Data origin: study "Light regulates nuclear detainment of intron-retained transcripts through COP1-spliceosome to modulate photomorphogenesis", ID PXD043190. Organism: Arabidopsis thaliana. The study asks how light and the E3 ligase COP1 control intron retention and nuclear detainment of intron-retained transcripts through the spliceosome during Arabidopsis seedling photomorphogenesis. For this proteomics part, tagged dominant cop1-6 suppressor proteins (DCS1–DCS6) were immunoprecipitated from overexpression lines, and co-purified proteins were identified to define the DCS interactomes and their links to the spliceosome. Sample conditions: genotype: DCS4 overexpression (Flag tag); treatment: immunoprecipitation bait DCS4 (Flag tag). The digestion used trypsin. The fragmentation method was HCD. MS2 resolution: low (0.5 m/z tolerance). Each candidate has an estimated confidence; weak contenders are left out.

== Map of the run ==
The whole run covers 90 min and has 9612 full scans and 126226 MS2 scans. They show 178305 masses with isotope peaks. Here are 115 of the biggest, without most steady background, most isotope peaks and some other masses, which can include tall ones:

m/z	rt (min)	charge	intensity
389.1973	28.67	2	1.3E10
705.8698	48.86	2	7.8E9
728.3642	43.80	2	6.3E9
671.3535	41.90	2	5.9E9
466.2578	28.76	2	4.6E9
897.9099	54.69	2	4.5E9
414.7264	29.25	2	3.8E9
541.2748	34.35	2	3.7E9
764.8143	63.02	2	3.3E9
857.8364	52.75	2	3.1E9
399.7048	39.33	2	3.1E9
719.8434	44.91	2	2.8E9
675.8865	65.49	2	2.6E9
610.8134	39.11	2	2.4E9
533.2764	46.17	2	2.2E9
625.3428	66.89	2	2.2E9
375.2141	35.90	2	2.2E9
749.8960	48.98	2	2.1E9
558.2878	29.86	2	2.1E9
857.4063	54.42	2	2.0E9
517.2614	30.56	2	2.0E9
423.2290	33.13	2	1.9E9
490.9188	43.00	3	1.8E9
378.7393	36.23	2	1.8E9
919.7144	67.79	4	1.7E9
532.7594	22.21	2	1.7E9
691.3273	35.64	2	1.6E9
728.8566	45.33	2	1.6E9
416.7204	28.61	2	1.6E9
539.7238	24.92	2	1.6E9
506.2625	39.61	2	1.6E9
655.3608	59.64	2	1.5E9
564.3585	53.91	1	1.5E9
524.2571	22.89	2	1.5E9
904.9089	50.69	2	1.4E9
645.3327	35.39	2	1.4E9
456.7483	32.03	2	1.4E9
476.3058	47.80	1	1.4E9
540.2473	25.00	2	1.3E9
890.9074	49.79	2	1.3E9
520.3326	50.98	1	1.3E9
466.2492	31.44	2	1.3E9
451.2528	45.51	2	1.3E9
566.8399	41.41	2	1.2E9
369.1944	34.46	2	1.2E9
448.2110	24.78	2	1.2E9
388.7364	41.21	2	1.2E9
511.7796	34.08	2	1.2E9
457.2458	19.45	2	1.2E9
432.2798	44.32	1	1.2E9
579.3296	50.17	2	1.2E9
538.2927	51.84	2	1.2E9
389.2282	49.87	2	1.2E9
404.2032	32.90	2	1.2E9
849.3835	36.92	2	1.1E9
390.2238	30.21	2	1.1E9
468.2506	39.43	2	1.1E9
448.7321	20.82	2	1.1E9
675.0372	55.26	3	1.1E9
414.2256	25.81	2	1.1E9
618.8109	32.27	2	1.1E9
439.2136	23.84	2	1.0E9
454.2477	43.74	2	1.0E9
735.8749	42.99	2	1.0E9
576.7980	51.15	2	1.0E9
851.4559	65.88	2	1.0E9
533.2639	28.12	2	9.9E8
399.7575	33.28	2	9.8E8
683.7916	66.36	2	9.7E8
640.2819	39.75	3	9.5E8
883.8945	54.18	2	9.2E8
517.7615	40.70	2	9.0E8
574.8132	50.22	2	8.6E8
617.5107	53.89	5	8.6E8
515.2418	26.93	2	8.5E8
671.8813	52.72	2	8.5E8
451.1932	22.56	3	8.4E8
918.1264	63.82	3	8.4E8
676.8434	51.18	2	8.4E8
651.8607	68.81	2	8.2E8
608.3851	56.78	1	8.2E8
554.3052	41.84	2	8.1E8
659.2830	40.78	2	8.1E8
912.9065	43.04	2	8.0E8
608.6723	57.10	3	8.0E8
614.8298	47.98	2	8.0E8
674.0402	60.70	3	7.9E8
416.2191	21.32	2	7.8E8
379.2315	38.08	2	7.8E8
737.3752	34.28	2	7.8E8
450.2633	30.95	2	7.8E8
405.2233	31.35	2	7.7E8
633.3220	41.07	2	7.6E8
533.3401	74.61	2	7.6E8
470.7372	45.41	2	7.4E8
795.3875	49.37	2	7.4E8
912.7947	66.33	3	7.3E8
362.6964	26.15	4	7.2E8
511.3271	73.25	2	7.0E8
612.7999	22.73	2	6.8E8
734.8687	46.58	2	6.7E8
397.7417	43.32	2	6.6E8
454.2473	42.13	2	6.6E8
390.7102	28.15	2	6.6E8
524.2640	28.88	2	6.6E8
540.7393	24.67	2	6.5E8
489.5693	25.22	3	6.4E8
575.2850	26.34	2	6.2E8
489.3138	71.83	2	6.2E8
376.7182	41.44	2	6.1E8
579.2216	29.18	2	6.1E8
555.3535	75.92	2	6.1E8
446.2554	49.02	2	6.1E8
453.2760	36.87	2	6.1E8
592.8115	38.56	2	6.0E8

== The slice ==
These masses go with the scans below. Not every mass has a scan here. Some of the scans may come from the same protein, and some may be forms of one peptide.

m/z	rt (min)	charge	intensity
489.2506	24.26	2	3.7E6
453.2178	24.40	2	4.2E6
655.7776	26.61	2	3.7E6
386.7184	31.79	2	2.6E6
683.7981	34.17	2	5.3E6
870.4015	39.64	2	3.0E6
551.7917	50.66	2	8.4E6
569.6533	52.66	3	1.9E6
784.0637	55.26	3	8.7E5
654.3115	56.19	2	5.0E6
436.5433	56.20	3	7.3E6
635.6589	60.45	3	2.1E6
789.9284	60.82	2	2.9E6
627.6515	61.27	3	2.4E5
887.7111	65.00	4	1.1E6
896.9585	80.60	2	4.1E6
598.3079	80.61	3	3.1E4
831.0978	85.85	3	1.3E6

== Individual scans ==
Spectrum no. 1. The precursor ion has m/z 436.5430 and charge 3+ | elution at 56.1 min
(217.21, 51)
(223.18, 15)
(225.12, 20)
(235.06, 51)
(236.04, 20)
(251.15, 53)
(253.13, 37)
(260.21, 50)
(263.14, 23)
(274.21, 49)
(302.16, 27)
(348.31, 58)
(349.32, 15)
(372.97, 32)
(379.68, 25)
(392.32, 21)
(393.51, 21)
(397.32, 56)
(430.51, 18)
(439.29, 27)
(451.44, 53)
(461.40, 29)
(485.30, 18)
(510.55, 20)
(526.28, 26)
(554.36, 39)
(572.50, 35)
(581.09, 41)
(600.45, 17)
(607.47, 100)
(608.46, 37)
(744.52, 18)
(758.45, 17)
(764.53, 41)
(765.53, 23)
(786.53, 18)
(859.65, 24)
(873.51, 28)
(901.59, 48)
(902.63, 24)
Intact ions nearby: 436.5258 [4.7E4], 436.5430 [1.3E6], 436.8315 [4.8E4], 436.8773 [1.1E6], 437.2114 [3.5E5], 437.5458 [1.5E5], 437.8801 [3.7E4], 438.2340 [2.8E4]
Fragment annotation: 260.21 is y2 | 397.32 is y3 | 510.55 is y4 | 607.47 is y5 | 744.52 is y6 | 372.97 is y6++ | 859.65 is y7 | 430.51 is y7++ | 581.09 is y9++ | 263.14 is b2 | 235.06 is a2 | 608.46 is y5 iso1
Interpretation: FDWDHPLHLQ - firm
From: UDP-glucose 6-dehydrogenase 2 (UGD2, Q9LIA8) (or a close relative)

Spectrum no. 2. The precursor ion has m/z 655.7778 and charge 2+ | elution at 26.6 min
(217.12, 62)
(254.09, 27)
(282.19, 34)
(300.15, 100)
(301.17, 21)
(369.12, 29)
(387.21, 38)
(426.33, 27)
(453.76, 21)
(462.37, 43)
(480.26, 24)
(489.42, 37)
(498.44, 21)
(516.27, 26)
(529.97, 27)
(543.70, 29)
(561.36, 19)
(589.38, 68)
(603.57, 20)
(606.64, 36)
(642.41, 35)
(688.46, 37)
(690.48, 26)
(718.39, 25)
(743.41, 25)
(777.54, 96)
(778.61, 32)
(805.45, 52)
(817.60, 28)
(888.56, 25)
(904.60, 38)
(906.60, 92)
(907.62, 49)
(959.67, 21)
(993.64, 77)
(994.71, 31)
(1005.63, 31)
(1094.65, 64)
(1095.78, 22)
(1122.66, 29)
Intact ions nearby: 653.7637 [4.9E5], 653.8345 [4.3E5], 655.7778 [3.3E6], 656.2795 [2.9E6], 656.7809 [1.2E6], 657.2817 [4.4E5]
Fragment annotation: 489.42 is y4 | 603.57 is y5 | 690.48 is y6 | 777.54 is y7 | 906.60 is y8 | 453.76 is y8++ | 993.64 is y9 | 1094.65 is y10 | 217.12 is b2 | 959.67 is b9 | 480.26 is b9++ | 1122.66 is b10 | 888.56 is y8-H2O | 516.27 is b5-H2O | 805.45 is b8-NH3 | 778.61 is y7 iso1 | 907.62 is y8 iso1 | 994.71 is y9 iso1 | 1095.78 is y10 iso1
Interpretation: DTTSESSNHYVA - firm
From: Probable 2-oxoacid dependent dioxygenase (GSL-OH, Q9SKK4)

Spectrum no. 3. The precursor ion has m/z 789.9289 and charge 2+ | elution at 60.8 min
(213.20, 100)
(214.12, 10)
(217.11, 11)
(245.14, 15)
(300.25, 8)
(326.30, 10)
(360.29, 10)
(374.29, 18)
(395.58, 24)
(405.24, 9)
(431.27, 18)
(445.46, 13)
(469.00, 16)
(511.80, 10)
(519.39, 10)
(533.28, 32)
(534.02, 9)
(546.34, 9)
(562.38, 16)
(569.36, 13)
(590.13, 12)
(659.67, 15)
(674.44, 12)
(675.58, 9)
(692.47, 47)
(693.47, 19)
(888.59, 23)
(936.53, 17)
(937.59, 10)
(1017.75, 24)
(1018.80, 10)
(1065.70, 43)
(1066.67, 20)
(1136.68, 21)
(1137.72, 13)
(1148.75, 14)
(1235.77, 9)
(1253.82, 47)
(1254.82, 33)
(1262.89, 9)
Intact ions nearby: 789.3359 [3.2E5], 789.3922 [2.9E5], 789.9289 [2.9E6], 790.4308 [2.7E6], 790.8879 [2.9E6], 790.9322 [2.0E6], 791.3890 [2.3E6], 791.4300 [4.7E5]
Fragment annotation: 562.38 is y5 | 1253.82 is y12 | 213.20 is b2 | 326.30 is b3 | 888.59 is b9 | 1017.75 is b10 | 300.25 is y3-H2O | 1235.77 is y12-H2O | 1018.80 is b10 iso1 | 1254.82 is y12 iso1
Interpretation: VLIPVAHGTEPFEAV - fair
From: Protein DJ-1 homolog B (DJ1B, Q9MAH3), if the peptide is right

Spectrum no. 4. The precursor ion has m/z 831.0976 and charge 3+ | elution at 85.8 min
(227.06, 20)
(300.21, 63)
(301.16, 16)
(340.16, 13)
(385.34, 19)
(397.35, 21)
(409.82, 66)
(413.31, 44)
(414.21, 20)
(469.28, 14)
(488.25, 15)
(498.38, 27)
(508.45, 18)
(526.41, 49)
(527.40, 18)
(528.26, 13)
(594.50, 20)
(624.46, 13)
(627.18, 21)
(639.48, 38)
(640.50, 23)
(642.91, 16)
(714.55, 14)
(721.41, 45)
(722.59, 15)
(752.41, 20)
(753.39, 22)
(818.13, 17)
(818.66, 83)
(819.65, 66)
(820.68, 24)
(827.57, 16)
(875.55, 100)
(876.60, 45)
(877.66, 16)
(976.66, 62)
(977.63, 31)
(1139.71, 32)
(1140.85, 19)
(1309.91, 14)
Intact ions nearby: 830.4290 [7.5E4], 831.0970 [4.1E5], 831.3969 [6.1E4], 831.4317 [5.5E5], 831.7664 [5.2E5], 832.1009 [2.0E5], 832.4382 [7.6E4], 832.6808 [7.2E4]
Fragment annotation: 624.46 is y6 | 721.41 is y7 | 818.66 is y8 | 409.82 is y8++ | 875.55 is y9 | 976.66 is y10 | 1139.71 is y11 | 627.18 is y12++ | 300.21 is b3 | 413.31 is b4 | 526.41 is b5 | 639.48 is b6 | 818.13 is y16-H2O++ | 508.45 is b5-H2O | 385.34 is a4 | 498.38 is a5 | 527.40 is b5 iso1 | 722.59 is y7 iso1 | 876.60 is y9 iso1 | 977.63 is y10 iso1 | 1140.85 is y11 iso1
Interpretation: ADLLILLSDVEGLYTGPPSDSTSK - firm
From: Delta-1-pyrroline-5-carboxylate synthase B (P5CSB, P54888)

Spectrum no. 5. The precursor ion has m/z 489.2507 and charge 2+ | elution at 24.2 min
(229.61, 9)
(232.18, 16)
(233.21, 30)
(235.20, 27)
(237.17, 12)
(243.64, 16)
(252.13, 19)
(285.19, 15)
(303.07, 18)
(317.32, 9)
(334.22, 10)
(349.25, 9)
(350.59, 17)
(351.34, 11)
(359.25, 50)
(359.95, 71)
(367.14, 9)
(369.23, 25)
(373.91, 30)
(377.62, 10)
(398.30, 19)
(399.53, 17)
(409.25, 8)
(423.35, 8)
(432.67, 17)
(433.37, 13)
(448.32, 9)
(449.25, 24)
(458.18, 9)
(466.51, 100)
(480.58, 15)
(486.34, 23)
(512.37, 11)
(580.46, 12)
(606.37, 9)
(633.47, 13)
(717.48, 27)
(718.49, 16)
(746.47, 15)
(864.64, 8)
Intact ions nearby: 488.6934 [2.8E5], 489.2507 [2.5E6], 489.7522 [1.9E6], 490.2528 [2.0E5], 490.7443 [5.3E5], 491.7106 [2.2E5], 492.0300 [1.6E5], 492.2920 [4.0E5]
Fragment annotation: 232.18 is y2 | 369.23 is y3 | 466.51 is y4 | 580.46 is y5 | 717.48 is y6 | 359.25 is y6++ | 864.64 is y7 | 398.30 is b3 | 512.37 is b4 | 746.47 is b6 | 449.25 is y4-NH3 | 233.21 is a2 | 480.58 is precursor-H2O++ | 718.49 is y6 iso1
Interpretation: IFHNPHVN - firm
From: Probable 2-oxoacid dependent dioxygenase (GSL-OH, Q9SKK4)

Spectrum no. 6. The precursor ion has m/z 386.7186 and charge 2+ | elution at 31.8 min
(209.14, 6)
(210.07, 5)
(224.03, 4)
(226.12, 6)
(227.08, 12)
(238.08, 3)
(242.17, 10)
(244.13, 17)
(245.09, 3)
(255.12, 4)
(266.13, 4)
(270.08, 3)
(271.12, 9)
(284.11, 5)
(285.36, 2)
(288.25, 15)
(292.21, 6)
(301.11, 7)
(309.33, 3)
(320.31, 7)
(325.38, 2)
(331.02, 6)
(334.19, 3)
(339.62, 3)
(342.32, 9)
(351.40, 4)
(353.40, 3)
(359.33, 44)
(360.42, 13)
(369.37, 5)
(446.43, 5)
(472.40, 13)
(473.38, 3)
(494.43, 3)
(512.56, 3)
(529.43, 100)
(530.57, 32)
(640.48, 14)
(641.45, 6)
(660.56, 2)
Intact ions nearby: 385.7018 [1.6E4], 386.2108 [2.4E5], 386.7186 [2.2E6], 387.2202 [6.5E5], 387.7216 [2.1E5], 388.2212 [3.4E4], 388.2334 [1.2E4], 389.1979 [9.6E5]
Fragment annotation: 244.13 is y2 | 359.33 is b3 | 472.40 is b4 | 529.43 is b5 | 640.48 is y6-NH3 | 342.32 is b3-NH3 | 360.42 is b3 iso1 | 473.38 is b4 iso1 | 530.57 is b5 iso1 | 641.45 is y6-NH3 iso1
Interpretation: DSRIGPK - good
From: UDP-glucose 6-dehydrogenase 2 (UGD2, Q9LIA8) (or a close relative)

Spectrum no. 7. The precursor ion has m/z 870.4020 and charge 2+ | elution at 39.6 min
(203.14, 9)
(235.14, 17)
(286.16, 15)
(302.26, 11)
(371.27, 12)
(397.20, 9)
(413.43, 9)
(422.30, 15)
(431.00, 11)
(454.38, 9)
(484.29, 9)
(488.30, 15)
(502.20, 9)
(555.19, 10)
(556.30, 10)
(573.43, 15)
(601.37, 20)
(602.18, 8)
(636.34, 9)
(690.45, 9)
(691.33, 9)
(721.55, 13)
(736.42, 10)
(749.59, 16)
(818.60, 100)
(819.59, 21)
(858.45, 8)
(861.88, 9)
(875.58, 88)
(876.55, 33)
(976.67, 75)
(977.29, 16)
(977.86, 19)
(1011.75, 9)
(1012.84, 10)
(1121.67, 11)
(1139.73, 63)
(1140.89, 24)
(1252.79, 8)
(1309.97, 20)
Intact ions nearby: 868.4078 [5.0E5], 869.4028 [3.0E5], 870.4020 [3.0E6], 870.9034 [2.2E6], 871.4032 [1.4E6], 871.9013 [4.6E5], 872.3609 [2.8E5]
Against scan 4, this peptide measures about 751.48 Da lighter. Recurring here: that scan's y7, y8, y9, y10 and y11.
Fragment annotation: 422.30 is y4 | 721.55 is y7 | 818.60 is y8 | 875.58 is y9 | 976.67 is y10 | 1139.73 is y11 | 1252.79 is y12 | 1309.97 is y13 | 203.14 is b2 | 302.26 is b3 | 488.30 is b5 | 601.37 is b6 | 858.45 is y9-NH3 | 1121.67 is y11-H2O | 413.43 is b4-H2O | 573.43 is a6 | 736.42 is a7 | 861.88 is precursor-H2O++ | 602.18 is b6 iso1 | 819.59 is y8 iso1 | 876.55 is y9 iso1 | 1140.89 is y11 iso1
Interpretation: SDVEGLYTGPPSDSTSK - firm
From: Delta-1-pyrroline-5-carboxylate synthase B (P5CSB, P54888)

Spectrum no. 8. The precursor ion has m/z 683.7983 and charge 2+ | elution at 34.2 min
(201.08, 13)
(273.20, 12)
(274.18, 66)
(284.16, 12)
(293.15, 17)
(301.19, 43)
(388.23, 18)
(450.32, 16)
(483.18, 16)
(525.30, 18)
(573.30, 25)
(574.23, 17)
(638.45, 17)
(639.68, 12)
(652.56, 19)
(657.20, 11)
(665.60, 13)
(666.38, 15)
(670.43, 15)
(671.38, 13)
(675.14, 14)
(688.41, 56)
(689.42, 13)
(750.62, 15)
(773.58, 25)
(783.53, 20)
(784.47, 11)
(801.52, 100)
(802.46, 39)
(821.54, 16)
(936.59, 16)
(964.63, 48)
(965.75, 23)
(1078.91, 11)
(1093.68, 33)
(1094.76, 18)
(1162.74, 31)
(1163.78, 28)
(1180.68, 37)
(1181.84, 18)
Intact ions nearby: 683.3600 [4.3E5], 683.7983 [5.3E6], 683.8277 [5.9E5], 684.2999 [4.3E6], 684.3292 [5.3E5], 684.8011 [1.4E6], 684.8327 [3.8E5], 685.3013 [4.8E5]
Fragment annotation: 274.18 is y3 | 301.19 is b2 | 388.23 is b3 | 573.30 is b5 | 688.41 is b6 | 801.52 is b7 | 964.63 is b8 | 1093.68 is b9 | 1180.68 is b10 | 670.43 is b6-H2O | 783.53 is b7-H2O | 1162.74 is b10-H2O | 273.20 is a2 | 936.59 is a8 | 675.14 is precursor-H2O++ | 689.42 is b6 iso1 | 802.46 is b7 iso1 | 965.75 is b8 iso1 | 1094.76 is b9 iso1 | 1163.78 is b10-H2O iso1 | 1181.84 is b10 iso1
Interpretation: YHSNADLYESPA - firm
From: Probable 2-oxoacid dependent dioxygenase (GSL-OH, Q9SKK4)

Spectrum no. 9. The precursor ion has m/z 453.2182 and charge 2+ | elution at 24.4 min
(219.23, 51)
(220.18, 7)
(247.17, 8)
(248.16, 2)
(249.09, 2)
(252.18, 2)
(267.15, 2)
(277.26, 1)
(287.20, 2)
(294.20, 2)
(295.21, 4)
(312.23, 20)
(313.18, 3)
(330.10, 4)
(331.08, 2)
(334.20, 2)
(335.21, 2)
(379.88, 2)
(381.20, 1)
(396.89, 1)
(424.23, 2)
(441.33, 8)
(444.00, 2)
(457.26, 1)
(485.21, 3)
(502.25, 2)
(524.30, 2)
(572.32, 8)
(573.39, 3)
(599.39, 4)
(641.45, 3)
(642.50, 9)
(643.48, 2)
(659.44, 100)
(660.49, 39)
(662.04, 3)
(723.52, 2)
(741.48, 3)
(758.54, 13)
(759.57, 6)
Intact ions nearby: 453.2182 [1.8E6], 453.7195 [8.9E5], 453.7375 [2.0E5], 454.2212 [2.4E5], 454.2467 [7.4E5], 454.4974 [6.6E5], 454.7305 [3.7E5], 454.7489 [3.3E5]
Fragment annotation: 312.23 is y2 | 441.33 is y3 | 572.32 is y4 | 659.44 is y5 | 330.10 is y5++ | 758.54 is y6 | 379.88 is y6++ | 247.17 is b2 | 334.20 is b3 | 295.21 is y2-NH3 | 424.23 is y3-NH3 | 641.45 is y5-H2O | 741.48 is y6-NH3 | 219.23 is a2 | 573.39 is y4 iso1 | 660.49 is y5 iso1 | 759.57 is y6 iso1
Interpretation: FVSMEHR - firm
From: Probable 2-oxoacid dependent dioxygenase (GSL-OH, Q9SKK4)

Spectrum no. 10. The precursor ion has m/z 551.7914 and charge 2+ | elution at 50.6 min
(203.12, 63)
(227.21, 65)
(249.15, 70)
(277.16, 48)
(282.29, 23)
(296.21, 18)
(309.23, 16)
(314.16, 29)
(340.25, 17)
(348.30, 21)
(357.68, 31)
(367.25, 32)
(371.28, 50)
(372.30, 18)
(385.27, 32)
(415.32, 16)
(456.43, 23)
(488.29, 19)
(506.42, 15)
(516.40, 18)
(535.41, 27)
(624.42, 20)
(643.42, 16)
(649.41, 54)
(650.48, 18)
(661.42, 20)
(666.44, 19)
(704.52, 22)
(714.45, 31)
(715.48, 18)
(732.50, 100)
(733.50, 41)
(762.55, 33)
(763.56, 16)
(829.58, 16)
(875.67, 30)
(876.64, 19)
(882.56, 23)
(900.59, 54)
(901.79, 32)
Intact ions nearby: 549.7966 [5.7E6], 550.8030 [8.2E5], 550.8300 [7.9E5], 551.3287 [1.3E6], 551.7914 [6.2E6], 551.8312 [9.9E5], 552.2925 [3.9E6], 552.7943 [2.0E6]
Fragment annotation: 203.12 is y2 | 371.28 is y4 | 277.16 is b2 | 348.30 is b3 | 661.42 is b6 | 732.50 is b7 | 829.58 is b8 | 900.59 is b9 | 643.42 is b6-H2O | 714.45 is b7-H2O | 882.56 is b9-H2O | 249.15 is a2 | 372.30 is y4 iso1 | 715.48 is b7-H2O iso1 | 733.50 is b7 iso1 | 901.79 is b9 iso1
Interpretation: LYAPESAPALA - firm
From: Photosystem I reaction center subunit III, chloroplastic (PSAF, Q9SHE8)

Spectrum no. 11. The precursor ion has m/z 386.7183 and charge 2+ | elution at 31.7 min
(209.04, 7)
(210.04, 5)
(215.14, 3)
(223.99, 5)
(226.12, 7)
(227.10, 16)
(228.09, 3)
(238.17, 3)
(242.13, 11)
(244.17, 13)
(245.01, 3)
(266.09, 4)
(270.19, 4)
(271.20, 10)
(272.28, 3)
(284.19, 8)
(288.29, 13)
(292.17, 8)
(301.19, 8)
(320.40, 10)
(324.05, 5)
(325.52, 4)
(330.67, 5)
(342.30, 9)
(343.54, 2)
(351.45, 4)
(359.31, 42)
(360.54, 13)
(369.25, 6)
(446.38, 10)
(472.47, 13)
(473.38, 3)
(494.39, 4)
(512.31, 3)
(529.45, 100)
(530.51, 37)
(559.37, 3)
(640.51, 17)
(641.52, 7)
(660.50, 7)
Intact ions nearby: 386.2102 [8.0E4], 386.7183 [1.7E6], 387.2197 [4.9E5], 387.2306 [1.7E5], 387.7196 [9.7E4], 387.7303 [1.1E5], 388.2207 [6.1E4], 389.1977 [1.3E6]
The same precursor as scan 6 and at about the same time. The peaks in common include scan 6's b3, b4, b5 and y2.
Fragment annotation: 244.17 is y2 | 301.19 is y3 | 359.31 is b3 | 472.47 is b4 | 529.45 is b5 | 284.19 is y3-NH3 | 640.51 is y6-NH3 | 320.40 is y6-H2O++ | 342.30 is b3-NH3 | 512.31 is b5-NH3 | 473.38 is b4 iso1 | 530.51 is b5 iso1 | 641.52 is y6-NH3 iso1
Interpretation: DSRIGPK - good
From: UDP-glucose 6-dehydrogenase 2 (UGD2, Q9LIA8) (or a close relative)

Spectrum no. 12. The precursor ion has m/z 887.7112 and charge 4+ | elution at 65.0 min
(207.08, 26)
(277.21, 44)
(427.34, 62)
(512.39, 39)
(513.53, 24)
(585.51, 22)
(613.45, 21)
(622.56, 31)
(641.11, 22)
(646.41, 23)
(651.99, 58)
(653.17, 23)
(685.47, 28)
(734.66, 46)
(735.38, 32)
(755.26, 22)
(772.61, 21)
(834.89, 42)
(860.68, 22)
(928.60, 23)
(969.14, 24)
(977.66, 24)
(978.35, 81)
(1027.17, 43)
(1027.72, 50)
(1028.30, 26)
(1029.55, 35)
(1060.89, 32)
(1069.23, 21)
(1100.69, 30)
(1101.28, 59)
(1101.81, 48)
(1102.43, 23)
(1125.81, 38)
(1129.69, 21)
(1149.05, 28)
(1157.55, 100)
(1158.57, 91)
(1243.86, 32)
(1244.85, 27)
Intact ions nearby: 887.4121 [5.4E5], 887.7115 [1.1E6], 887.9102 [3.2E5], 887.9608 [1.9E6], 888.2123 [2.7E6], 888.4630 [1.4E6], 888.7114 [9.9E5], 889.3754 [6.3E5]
Fragment annotation: 207.08 is y2 | 512.39 is b4 | 1129.69 is b10 | 1243.86 is b11 | 622.56 is b11++ | 735.38 is b13++ | 585.51 is b16+++ | 977.66 is b18++ | 1027.17 is b19++ | 685.47 is b19+++ | 1100.69 is b20++ | 1157.55 is b21++ | 1244.85 is b11 iso1
Interpretation: IFHNPHVNVANPKPTSTVVM(+15.99)IPTIDLGGVFEST - good
From: Probable 2-oxoacid dependent dioxygenase (GSL-OH, Q9SKK4)

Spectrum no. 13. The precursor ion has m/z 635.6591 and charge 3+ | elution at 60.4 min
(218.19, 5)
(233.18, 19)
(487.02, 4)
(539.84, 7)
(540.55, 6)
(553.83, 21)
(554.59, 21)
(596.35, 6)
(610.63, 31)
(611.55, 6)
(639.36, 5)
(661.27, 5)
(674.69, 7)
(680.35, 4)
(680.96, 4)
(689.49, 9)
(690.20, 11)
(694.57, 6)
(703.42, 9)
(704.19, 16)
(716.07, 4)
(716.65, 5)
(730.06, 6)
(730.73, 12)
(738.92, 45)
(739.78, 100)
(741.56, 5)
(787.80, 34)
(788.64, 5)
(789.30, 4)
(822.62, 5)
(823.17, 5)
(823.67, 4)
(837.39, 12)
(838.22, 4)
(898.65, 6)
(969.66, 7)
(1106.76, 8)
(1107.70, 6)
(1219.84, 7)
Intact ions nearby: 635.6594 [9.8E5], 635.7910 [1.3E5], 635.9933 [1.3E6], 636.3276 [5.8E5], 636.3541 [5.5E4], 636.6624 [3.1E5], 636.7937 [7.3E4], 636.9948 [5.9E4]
Fragment annotation: 233.18 is y2 | 898.65 is b8 | 969.66 is b9 | 1106.76 is b10 | 553.83 is b10++ | 1219.84 is b11 | 610.63 is b11++ | 703.42 is b12++ | 738.92 is b13++ | 787.80 is b14++ | 837.39 is b15++ | 730.06 is b13-H2O++ | 1107.70 is b10 iso1
Interpretation: VGTLFHQDAHLWAPVVD - firm
From: Delta-1-pyrroline-5-carboxylate synthase B (P5CSB, P54888)

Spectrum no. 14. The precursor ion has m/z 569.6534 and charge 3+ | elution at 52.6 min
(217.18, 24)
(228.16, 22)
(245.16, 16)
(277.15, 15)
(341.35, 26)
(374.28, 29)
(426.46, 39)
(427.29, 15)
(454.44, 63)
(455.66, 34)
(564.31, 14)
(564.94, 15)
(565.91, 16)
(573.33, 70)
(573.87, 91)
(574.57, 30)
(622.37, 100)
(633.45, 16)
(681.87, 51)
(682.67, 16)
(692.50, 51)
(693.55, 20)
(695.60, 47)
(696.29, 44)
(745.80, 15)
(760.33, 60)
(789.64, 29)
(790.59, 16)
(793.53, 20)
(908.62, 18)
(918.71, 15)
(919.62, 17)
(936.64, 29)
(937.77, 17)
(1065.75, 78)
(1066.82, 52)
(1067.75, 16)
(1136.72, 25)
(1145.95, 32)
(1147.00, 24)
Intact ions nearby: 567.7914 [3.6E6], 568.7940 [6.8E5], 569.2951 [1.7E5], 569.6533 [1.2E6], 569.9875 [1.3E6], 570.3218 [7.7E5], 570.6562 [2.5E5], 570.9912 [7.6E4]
Fragment annotation: 228.16 is b2 | 341.35 is b3 | 454.44 is b4 | 1145.95 is b11 | 573.33 is b11++ | 695.60 is b13++ | 760.33 is b14++ | 633.45 is b6-NH3 | 1147.00 is b11 iso1
Interpretation: KVLIPVAHGTEPFEAV - fair
From: Protein DJ-1 homolog B (DJ1B, Q9MAH3), if the peptide is right

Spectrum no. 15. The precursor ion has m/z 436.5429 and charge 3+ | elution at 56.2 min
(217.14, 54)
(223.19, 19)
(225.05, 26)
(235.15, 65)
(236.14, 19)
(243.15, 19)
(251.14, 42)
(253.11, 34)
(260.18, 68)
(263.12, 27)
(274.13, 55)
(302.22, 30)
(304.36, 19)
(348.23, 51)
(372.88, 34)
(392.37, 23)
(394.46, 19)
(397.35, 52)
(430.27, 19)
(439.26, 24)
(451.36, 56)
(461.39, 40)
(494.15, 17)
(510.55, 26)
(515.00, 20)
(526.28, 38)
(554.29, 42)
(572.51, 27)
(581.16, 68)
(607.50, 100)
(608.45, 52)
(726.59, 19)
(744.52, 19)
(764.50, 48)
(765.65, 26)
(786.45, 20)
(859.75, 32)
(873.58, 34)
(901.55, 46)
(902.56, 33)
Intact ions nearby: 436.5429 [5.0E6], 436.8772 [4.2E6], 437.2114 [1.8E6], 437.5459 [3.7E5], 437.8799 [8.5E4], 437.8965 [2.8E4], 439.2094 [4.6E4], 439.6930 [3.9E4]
The same precursor as scan 1 and at about the same time. The peaks in common include scan 1's y3, y4, y5, y6, y6++, y7, y7++ and y9++.
Fragment annotation: 260.18 is y2 | 397.35 is y3 | 510.55 is y4 | 607.50 is y5 | 304.36 is y5++ | 744.52 is y6 | 372.88 is y6++ | 859.75 is y7 | 430.27 is y7++ | 581.16 is y9++ | 263.12 is b2 | 243.15 is y2-NH3 | 235.15 is a2 | 608.45 is y5 iso1
Interpretation: FDWDHPLHLQ - firm
From: UDP-glucose 6-dehydrogenase 2 (UGD2, Q9LIA8) (or a close relative)

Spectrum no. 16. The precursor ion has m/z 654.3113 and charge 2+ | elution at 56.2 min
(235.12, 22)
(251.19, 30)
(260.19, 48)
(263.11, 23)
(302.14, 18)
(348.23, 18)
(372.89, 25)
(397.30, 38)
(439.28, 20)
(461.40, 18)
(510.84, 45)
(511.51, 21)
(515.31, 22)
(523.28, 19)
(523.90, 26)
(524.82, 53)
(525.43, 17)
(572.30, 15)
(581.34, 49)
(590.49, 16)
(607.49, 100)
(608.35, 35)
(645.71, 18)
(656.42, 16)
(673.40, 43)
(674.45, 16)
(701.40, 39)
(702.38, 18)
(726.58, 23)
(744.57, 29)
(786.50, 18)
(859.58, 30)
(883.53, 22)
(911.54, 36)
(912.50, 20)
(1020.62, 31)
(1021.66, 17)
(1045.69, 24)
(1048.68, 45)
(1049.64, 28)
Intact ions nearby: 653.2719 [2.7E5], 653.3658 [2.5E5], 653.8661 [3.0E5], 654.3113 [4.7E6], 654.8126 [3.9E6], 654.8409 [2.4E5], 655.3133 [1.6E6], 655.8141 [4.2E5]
Same neutral mass as scan 1, at another charge and at about the same time. Recurring here: that scan's b2, y2, y3, y5, y6, y6++ and y7.
Fragment annotation: 260.19 is y2 | 397.30 is y3 | 607.49 is y5 | 744.57 is y6 | 372.89 is y6++ | 859.58 is y7 | 1045.69 is y8 | 263.11 is b2 | 701.40 is b5 | 911.54 is b7 | 1048.68 is b8 | 524.82 is b8++ | 590.49 is y5-NH3 | 726.58 is y6-H2O | 235.12 is a2 | 883.53 is a7 | 645.71 is precursor-H2O++ | 608.35 is y5 iso1 | 702.38 is b5 iso1 | 912.50 is b7 iso1 | 1049.64 is b8 iso1
Interpretation: FDWDHPLHLQ - firm
From: UDP-glucose 6-dehydrogenase 2 (UGD2, Q9LIA8) (or a close relative)

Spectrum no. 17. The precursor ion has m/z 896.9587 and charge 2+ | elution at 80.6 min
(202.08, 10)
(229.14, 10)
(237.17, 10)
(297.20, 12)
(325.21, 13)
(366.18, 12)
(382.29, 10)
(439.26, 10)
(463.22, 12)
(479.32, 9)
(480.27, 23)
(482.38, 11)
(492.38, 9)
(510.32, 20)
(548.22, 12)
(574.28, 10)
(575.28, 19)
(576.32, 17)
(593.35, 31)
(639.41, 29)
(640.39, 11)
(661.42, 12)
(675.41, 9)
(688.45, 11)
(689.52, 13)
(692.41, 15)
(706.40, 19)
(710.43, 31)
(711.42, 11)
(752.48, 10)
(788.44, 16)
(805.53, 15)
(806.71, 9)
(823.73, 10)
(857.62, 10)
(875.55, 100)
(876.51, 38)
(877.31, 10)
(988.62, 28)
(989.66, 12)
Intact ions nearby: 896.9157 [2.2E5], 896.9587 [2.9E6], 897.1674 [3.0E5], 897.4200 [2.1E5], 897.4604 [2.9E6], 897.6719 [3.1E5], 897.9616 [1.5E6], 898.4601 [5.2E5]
Fragment annotation: 237.17 is y2 | 366.18 is y3 | 875.55 is y10 | 988.62 is y11 | 202.08 is b2 | 480.27 is b4 | 593.35 is b5 | 706.40 is b6 | 805.53 is b7 | 463.22 is b4-NH3 | 575.28 is b5-H2O | 688.45 is b6-H2O | 788.44 is b7-NH3 | 806.71 is b7 iso1 | 876.51 is y10 iso1 | 989.66 is y11 iso1
Interpretation: NSYDLIVLPGGLGGAEAF - good
From: Protein DJ-1 homolog B (DJ1B, Q9MAH3)

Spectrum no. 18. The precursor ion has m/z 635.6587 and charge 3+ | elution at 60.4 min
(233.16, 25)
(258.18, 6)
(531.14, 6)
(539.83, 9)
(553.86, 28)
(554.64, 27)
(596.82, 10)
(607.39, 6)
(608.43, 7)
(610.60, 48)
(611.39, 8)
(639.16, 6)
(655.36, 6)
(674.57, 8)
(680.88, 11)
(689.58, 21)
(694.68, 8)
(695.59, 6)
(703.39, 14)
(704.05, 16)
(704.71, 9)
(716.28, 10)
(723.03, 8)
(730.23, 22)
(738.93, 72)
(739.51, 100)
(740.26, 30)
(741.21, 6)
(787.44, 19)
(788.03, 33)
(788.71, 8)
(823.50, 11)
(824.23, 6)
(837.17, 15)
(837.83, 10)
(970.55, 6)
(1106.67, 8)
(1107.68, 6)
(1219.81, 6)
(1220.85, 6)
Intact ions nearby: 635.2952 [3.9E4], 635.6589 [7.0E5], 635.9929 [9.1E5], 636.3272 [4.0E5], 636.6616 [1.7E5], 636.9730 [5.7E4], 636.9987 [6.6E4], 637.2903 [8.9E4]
Same precursor as scan 13 and at about the same time. Shared peaks include that scan's b10++, b11, b11++, b12++, b13++, b14++, b15++ and y2.
Fragment annotation: 233.16 is y2 | 824.23 is y14++ | 258.18 is b3 | 655.36 is b6 | 1106.67 is b10 | 553.86 is b10++ | 1219.81 is b11 | 610.60 is b11++ | 703.39 is b12++ | 738.93 is b13++ | 787.44 is b14++ | 837.17 is b15++ | 694.68 is y12++ or b12-H2O++ | 730.23 is b13-H2O++ or b13-NH3++ | 1107.68 is b10 iso1
Interpretation: VGTLFHQDAHLWAPVVD - firm
From: Delta-1-pyrroline-5-carboxylate synthase B (P5CSB, P54888)

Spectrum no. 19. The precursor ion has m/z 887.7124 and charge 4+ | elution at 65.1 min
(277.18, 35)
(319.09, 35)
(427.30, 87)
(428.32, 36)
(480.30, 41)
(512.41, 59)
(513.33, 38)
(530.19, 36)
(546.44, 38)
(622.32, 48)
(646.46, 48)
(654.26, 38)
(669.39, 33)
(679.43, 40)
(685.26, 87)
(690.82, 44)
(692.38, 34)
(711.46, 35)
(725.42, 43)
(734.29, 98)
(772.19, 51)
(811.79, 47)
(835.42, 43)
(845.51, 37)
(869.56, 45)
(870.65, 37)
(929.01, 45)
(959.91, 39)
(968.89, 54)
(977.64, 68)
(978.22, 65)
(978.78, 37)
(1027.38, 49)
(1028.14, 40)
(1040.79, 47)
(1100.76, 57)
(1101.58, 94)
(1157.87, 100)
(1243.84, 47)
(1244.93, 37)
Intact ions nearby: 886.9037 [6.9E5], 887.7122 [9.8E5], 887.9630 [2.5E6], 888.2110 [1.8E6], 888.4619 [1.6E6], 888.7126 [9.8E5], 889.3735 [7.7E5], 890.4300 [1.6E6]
Fragment annotation: none made
Interpretation: no reliable match

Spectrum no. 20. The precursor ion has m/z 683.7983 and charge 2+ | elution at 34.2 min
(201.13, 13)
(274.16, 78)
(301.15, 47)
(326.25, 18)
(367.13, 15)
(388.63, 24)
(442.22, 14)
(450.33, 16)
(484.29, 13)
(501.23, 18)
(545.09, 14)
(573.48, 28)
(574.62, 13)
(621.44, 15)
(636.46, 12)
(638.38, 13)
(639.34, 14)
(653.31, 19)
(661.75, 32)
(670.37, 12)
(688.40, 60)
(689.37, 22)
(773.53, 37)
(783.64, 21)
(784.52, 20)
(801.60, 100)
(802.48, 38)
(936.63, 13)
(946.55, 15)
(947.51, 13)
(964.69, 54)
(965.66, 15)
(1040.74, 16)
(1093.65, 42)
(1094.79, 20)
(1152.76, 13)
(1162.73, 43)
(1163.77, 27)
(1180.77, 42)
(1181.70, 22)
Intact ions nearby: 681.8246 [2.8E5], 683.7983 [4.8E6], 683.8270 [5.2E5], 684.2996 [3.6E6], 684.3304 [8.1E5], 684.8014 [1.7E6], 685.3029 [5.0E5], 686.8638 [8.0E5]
Same precursor as scan 8 and at about the same time. Recurring here: scan 8's b2, b5, b6, b7, b8, b9, b10 and y3.
Fragment annotation: 274.16 is y3 | 301.15 is b2 | 573.48 is b5 | 688.40 is b6 | 801.60 is b7 | 964.69 is b8 | 1093.65 is b9 | 1180.77 is b10 | 484.29 is b4-H2O | 670.37 is b6-H2O | 783.64 is b7-H2O | 946.55 is b8-H2O | 1162.73 is b10-H2O | 936.63 is a8 | 1152.76 is a10 | 574.62 is b5 iso1 | 689.37 is b6 iso1 | 802.48 is b7 iso1 | 965.66 is b8 iso1 | 1094.79 is b9 iso1 | 1181.70 is b10 iso1
Interpretation: YHSNADLYESPA - firm
From: Probable 2-oxoacid dependent dioxygenase (GSL-OH, Q9SKK4)

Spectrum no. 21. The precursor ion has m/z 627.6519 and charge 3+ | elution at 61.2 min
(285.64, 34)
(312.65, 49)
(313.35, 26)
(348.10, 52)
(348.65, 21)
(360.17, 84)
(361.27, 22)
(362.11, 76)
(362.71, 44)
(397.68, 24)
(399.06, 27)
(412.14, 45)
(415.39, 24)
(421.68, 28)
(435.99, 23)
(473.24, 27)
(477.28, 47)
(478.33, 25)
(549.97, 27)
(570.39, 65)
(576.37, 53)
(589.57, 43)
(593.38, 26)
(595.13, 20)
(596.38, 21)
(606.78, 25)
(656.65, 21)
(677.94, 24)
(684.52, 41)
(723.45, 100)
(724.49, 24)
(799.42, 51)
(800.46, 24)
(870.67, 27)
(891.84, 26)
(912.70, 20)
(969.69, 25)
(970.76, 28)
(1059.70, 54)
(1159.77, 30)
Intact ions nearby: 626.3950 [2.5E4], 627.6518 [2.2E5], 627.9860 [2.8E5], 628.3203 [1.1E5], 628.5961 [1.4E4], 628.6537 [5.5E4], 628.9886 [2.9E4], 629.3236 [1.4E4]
Fragment annotation: 360.17 is y3 | 473.24 is y4 | 570.39 is y5 | 285.64 is y5++ | 684.52 is y6 | 799.42 is y7 | 1059.70 is y9 | 891.84 is y16++ | 576.37 is b6 | 723.45 is b7 | 362.11 is b7++ | 412.14 is b8++ | 969.69 is b9 | 656.65 is b12++ | 361.27 is y3 iso1 | 724.49 is b7 iso1 | 800.46 is y7 iso1
Interpretation: VPQGGHFVFIDNPIGFH - firm
From: 1-acylglycerol-3-phosphate O-acyltransferase (At4g24160, O22975)

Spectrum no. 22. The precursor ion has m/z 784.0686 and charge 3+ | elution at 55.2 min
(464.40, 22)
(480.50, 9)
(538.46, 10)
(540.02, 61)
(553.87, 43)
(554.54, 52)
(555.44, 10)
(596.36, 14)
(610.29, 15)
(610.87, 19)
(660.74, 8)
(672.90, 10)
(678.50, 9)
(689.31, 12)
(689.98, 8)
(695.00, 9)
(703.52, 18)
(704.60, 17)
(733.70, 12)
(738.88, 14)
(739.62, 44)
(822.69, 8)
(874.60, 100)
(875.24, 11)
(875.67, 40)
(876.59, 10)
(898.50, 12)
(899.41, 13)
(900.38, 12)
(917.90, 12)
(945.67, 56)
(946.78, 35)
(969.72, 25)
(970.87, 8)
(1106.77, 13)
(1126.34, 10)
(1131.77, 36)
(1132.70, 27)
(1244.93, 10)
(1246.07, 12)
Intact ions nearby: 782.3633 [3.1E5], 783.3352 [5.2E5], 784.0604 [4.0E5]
Against scan 13, the neutral mass is about 445.23 Da heavier. The peaks in common include scan 13's b8, b9, b10, b10++ and b12++. Shifted by that mass: scan 13's y2 to 678.50 (y6 here).
Fragment annotation: 464.40 is y4 | 678.50 is y6 | 874.60 is y8 | 945.67 is y9 | 1131.77 is y10 | 1244.93 is y11 | 660.74 is y17+++ | 1126.34 is y20++ | 898.50 is b8 | 969.72 is b9 | 1106.77 is b10 | 553.87 is b10++ | 703.52 is b12++ | 946.78 is y9 iso1 | 970.87 is b9 iso1 | 1132.70 is y10 iso1
Interpretation: VGTLFHQDAHLWAPVVDTTSR - good
From: Delta-1-pyrroline-5-carboxylate synthase B (P5CSB, P54888)

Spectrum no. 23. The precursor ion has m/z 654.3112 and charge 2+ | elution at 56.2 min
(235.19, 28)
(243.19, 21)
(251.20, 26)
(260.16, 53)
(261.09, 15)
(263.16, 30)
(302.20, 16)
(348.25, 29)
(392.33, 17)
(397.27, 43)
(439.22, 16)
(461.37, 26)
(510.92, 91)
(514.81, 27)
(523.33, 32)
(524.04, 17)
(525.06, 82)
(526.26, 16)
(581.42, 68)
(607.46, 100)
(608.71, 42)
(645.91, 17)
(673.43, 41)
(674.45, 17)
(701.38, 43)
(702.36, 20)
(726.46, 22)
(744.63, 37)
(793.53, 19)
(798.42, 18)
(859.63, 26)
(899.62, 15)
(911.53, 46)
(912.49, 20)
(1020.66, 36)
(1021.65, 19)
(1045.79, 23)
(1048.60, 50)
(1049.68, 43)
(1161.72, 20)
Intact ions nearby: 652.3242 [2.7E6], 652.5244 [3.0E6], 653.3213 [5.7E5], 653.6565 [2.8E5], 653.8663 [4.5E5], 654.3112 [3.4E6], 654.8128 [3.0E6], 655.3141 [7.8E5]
Same precursor as scan 16 and at about the same time. The peaks in common include scan 16's b8, b8++, y2, y3, y5, y6, y7 and y8.
Fragment annotation: 260.16 is y2 | 397.27 is y3 | 607.46 is y5 | 744.63 is y6 | 859.63 is y7 | 1045.79 is y8 | 523.33 is y8++ | 263.16 is b2 | 701.38 is b5 | 798.42 is b6 | 911.53 is b7 | 1048.60 is b8 | 525.06 is b8++ | 1161.72 is b9 | 243.19 is y2-NH3 | 235.19 is a2 | 702.36 is b5 iso1 | 912.49 is b7 iso1
Interpretation: FDWDHPLHLQ - firm
From: UDP-glucose 6-dehydrogenase 2 (UGD2, Q9LIA8) (or a close relative)

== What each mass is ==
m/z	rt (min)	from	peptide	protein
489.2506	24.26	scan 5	IFHNPHVN	GSL-OH
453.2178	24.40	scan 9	FVSMEHR	GSL-OH
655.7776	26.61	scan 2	DTTSESSNHYVA	GSL-OH
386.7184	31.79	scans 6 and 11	DSRIGPK	UGD2 (or a close relative)
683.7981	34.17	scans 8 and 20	YHSNADLYESPA	GSL-OH
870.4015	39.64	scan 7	SDVEGLYTGPPSDSTSK	P5CSB
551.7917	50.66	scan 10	LYAPESAPALA	PSAF
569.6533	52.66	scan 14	KVLIPVAHGTEPFEAV (uncertain)	DJ1B, if the peptide is right
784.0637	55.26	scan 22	VGTLFHQDAHLWAPVVDTTSR	P5CSB
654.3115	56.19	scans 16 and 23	FDWDHPLHLQ	UGD2 (or a close relative)
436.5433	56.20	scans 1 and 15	FDWDHPLHLQ	UGD2 (or a close relative)
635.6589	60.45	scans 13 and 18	VGTLFHQDAHLWAPVVD	P5CSB
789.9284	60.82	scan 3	VLIPVAHGTEPFEAV (uncertain)	DJ1B, if the peptide is right
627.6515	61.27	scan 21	VPQGGHFVFIDNPIGFH	At4g24160
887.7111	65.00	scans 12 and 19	IFHNPHVNVANPKPTSTVVM(+15.99)IPTIDLGGVFEST	GSL-OH
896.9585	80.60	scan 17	NSYDLIVLPGGLGGAEAF	DJ1B
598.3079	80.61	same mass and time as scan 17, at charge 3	NSYDLIVLPGGLGGAEAF	DJ1B
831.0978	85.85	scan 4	ADLLILLSDVEGLYTGPPSDSTSK	P5CSB

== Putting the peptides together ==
- Scans 1, 6, 11, 15, 16 and 23: 2 peptides of UDP-glucose 6-dehydrogenase 2 (UGD2, Q9LIA8). These scans cover residues 254-260 and 381-390 of its 480 residues. Each could also come from a close relative.
- Scans 2, 5, 8, 9, 12 and 20: 5 peptides of Probable 2-oxoacid dependent dioxygenase (GSL-OH, Q9SKK4). These scans cover residues 35-67, 131-142, 282-288 and 334-345 of its 359 residues.
- Scans 4, 7, 13, 18 and 22: 4 peptides of Delta-1-pyrroline-5-carboxylate synthase B (P5CSB, P54888). These scans cover residues 189-212 and 276-296 of its 726 residues.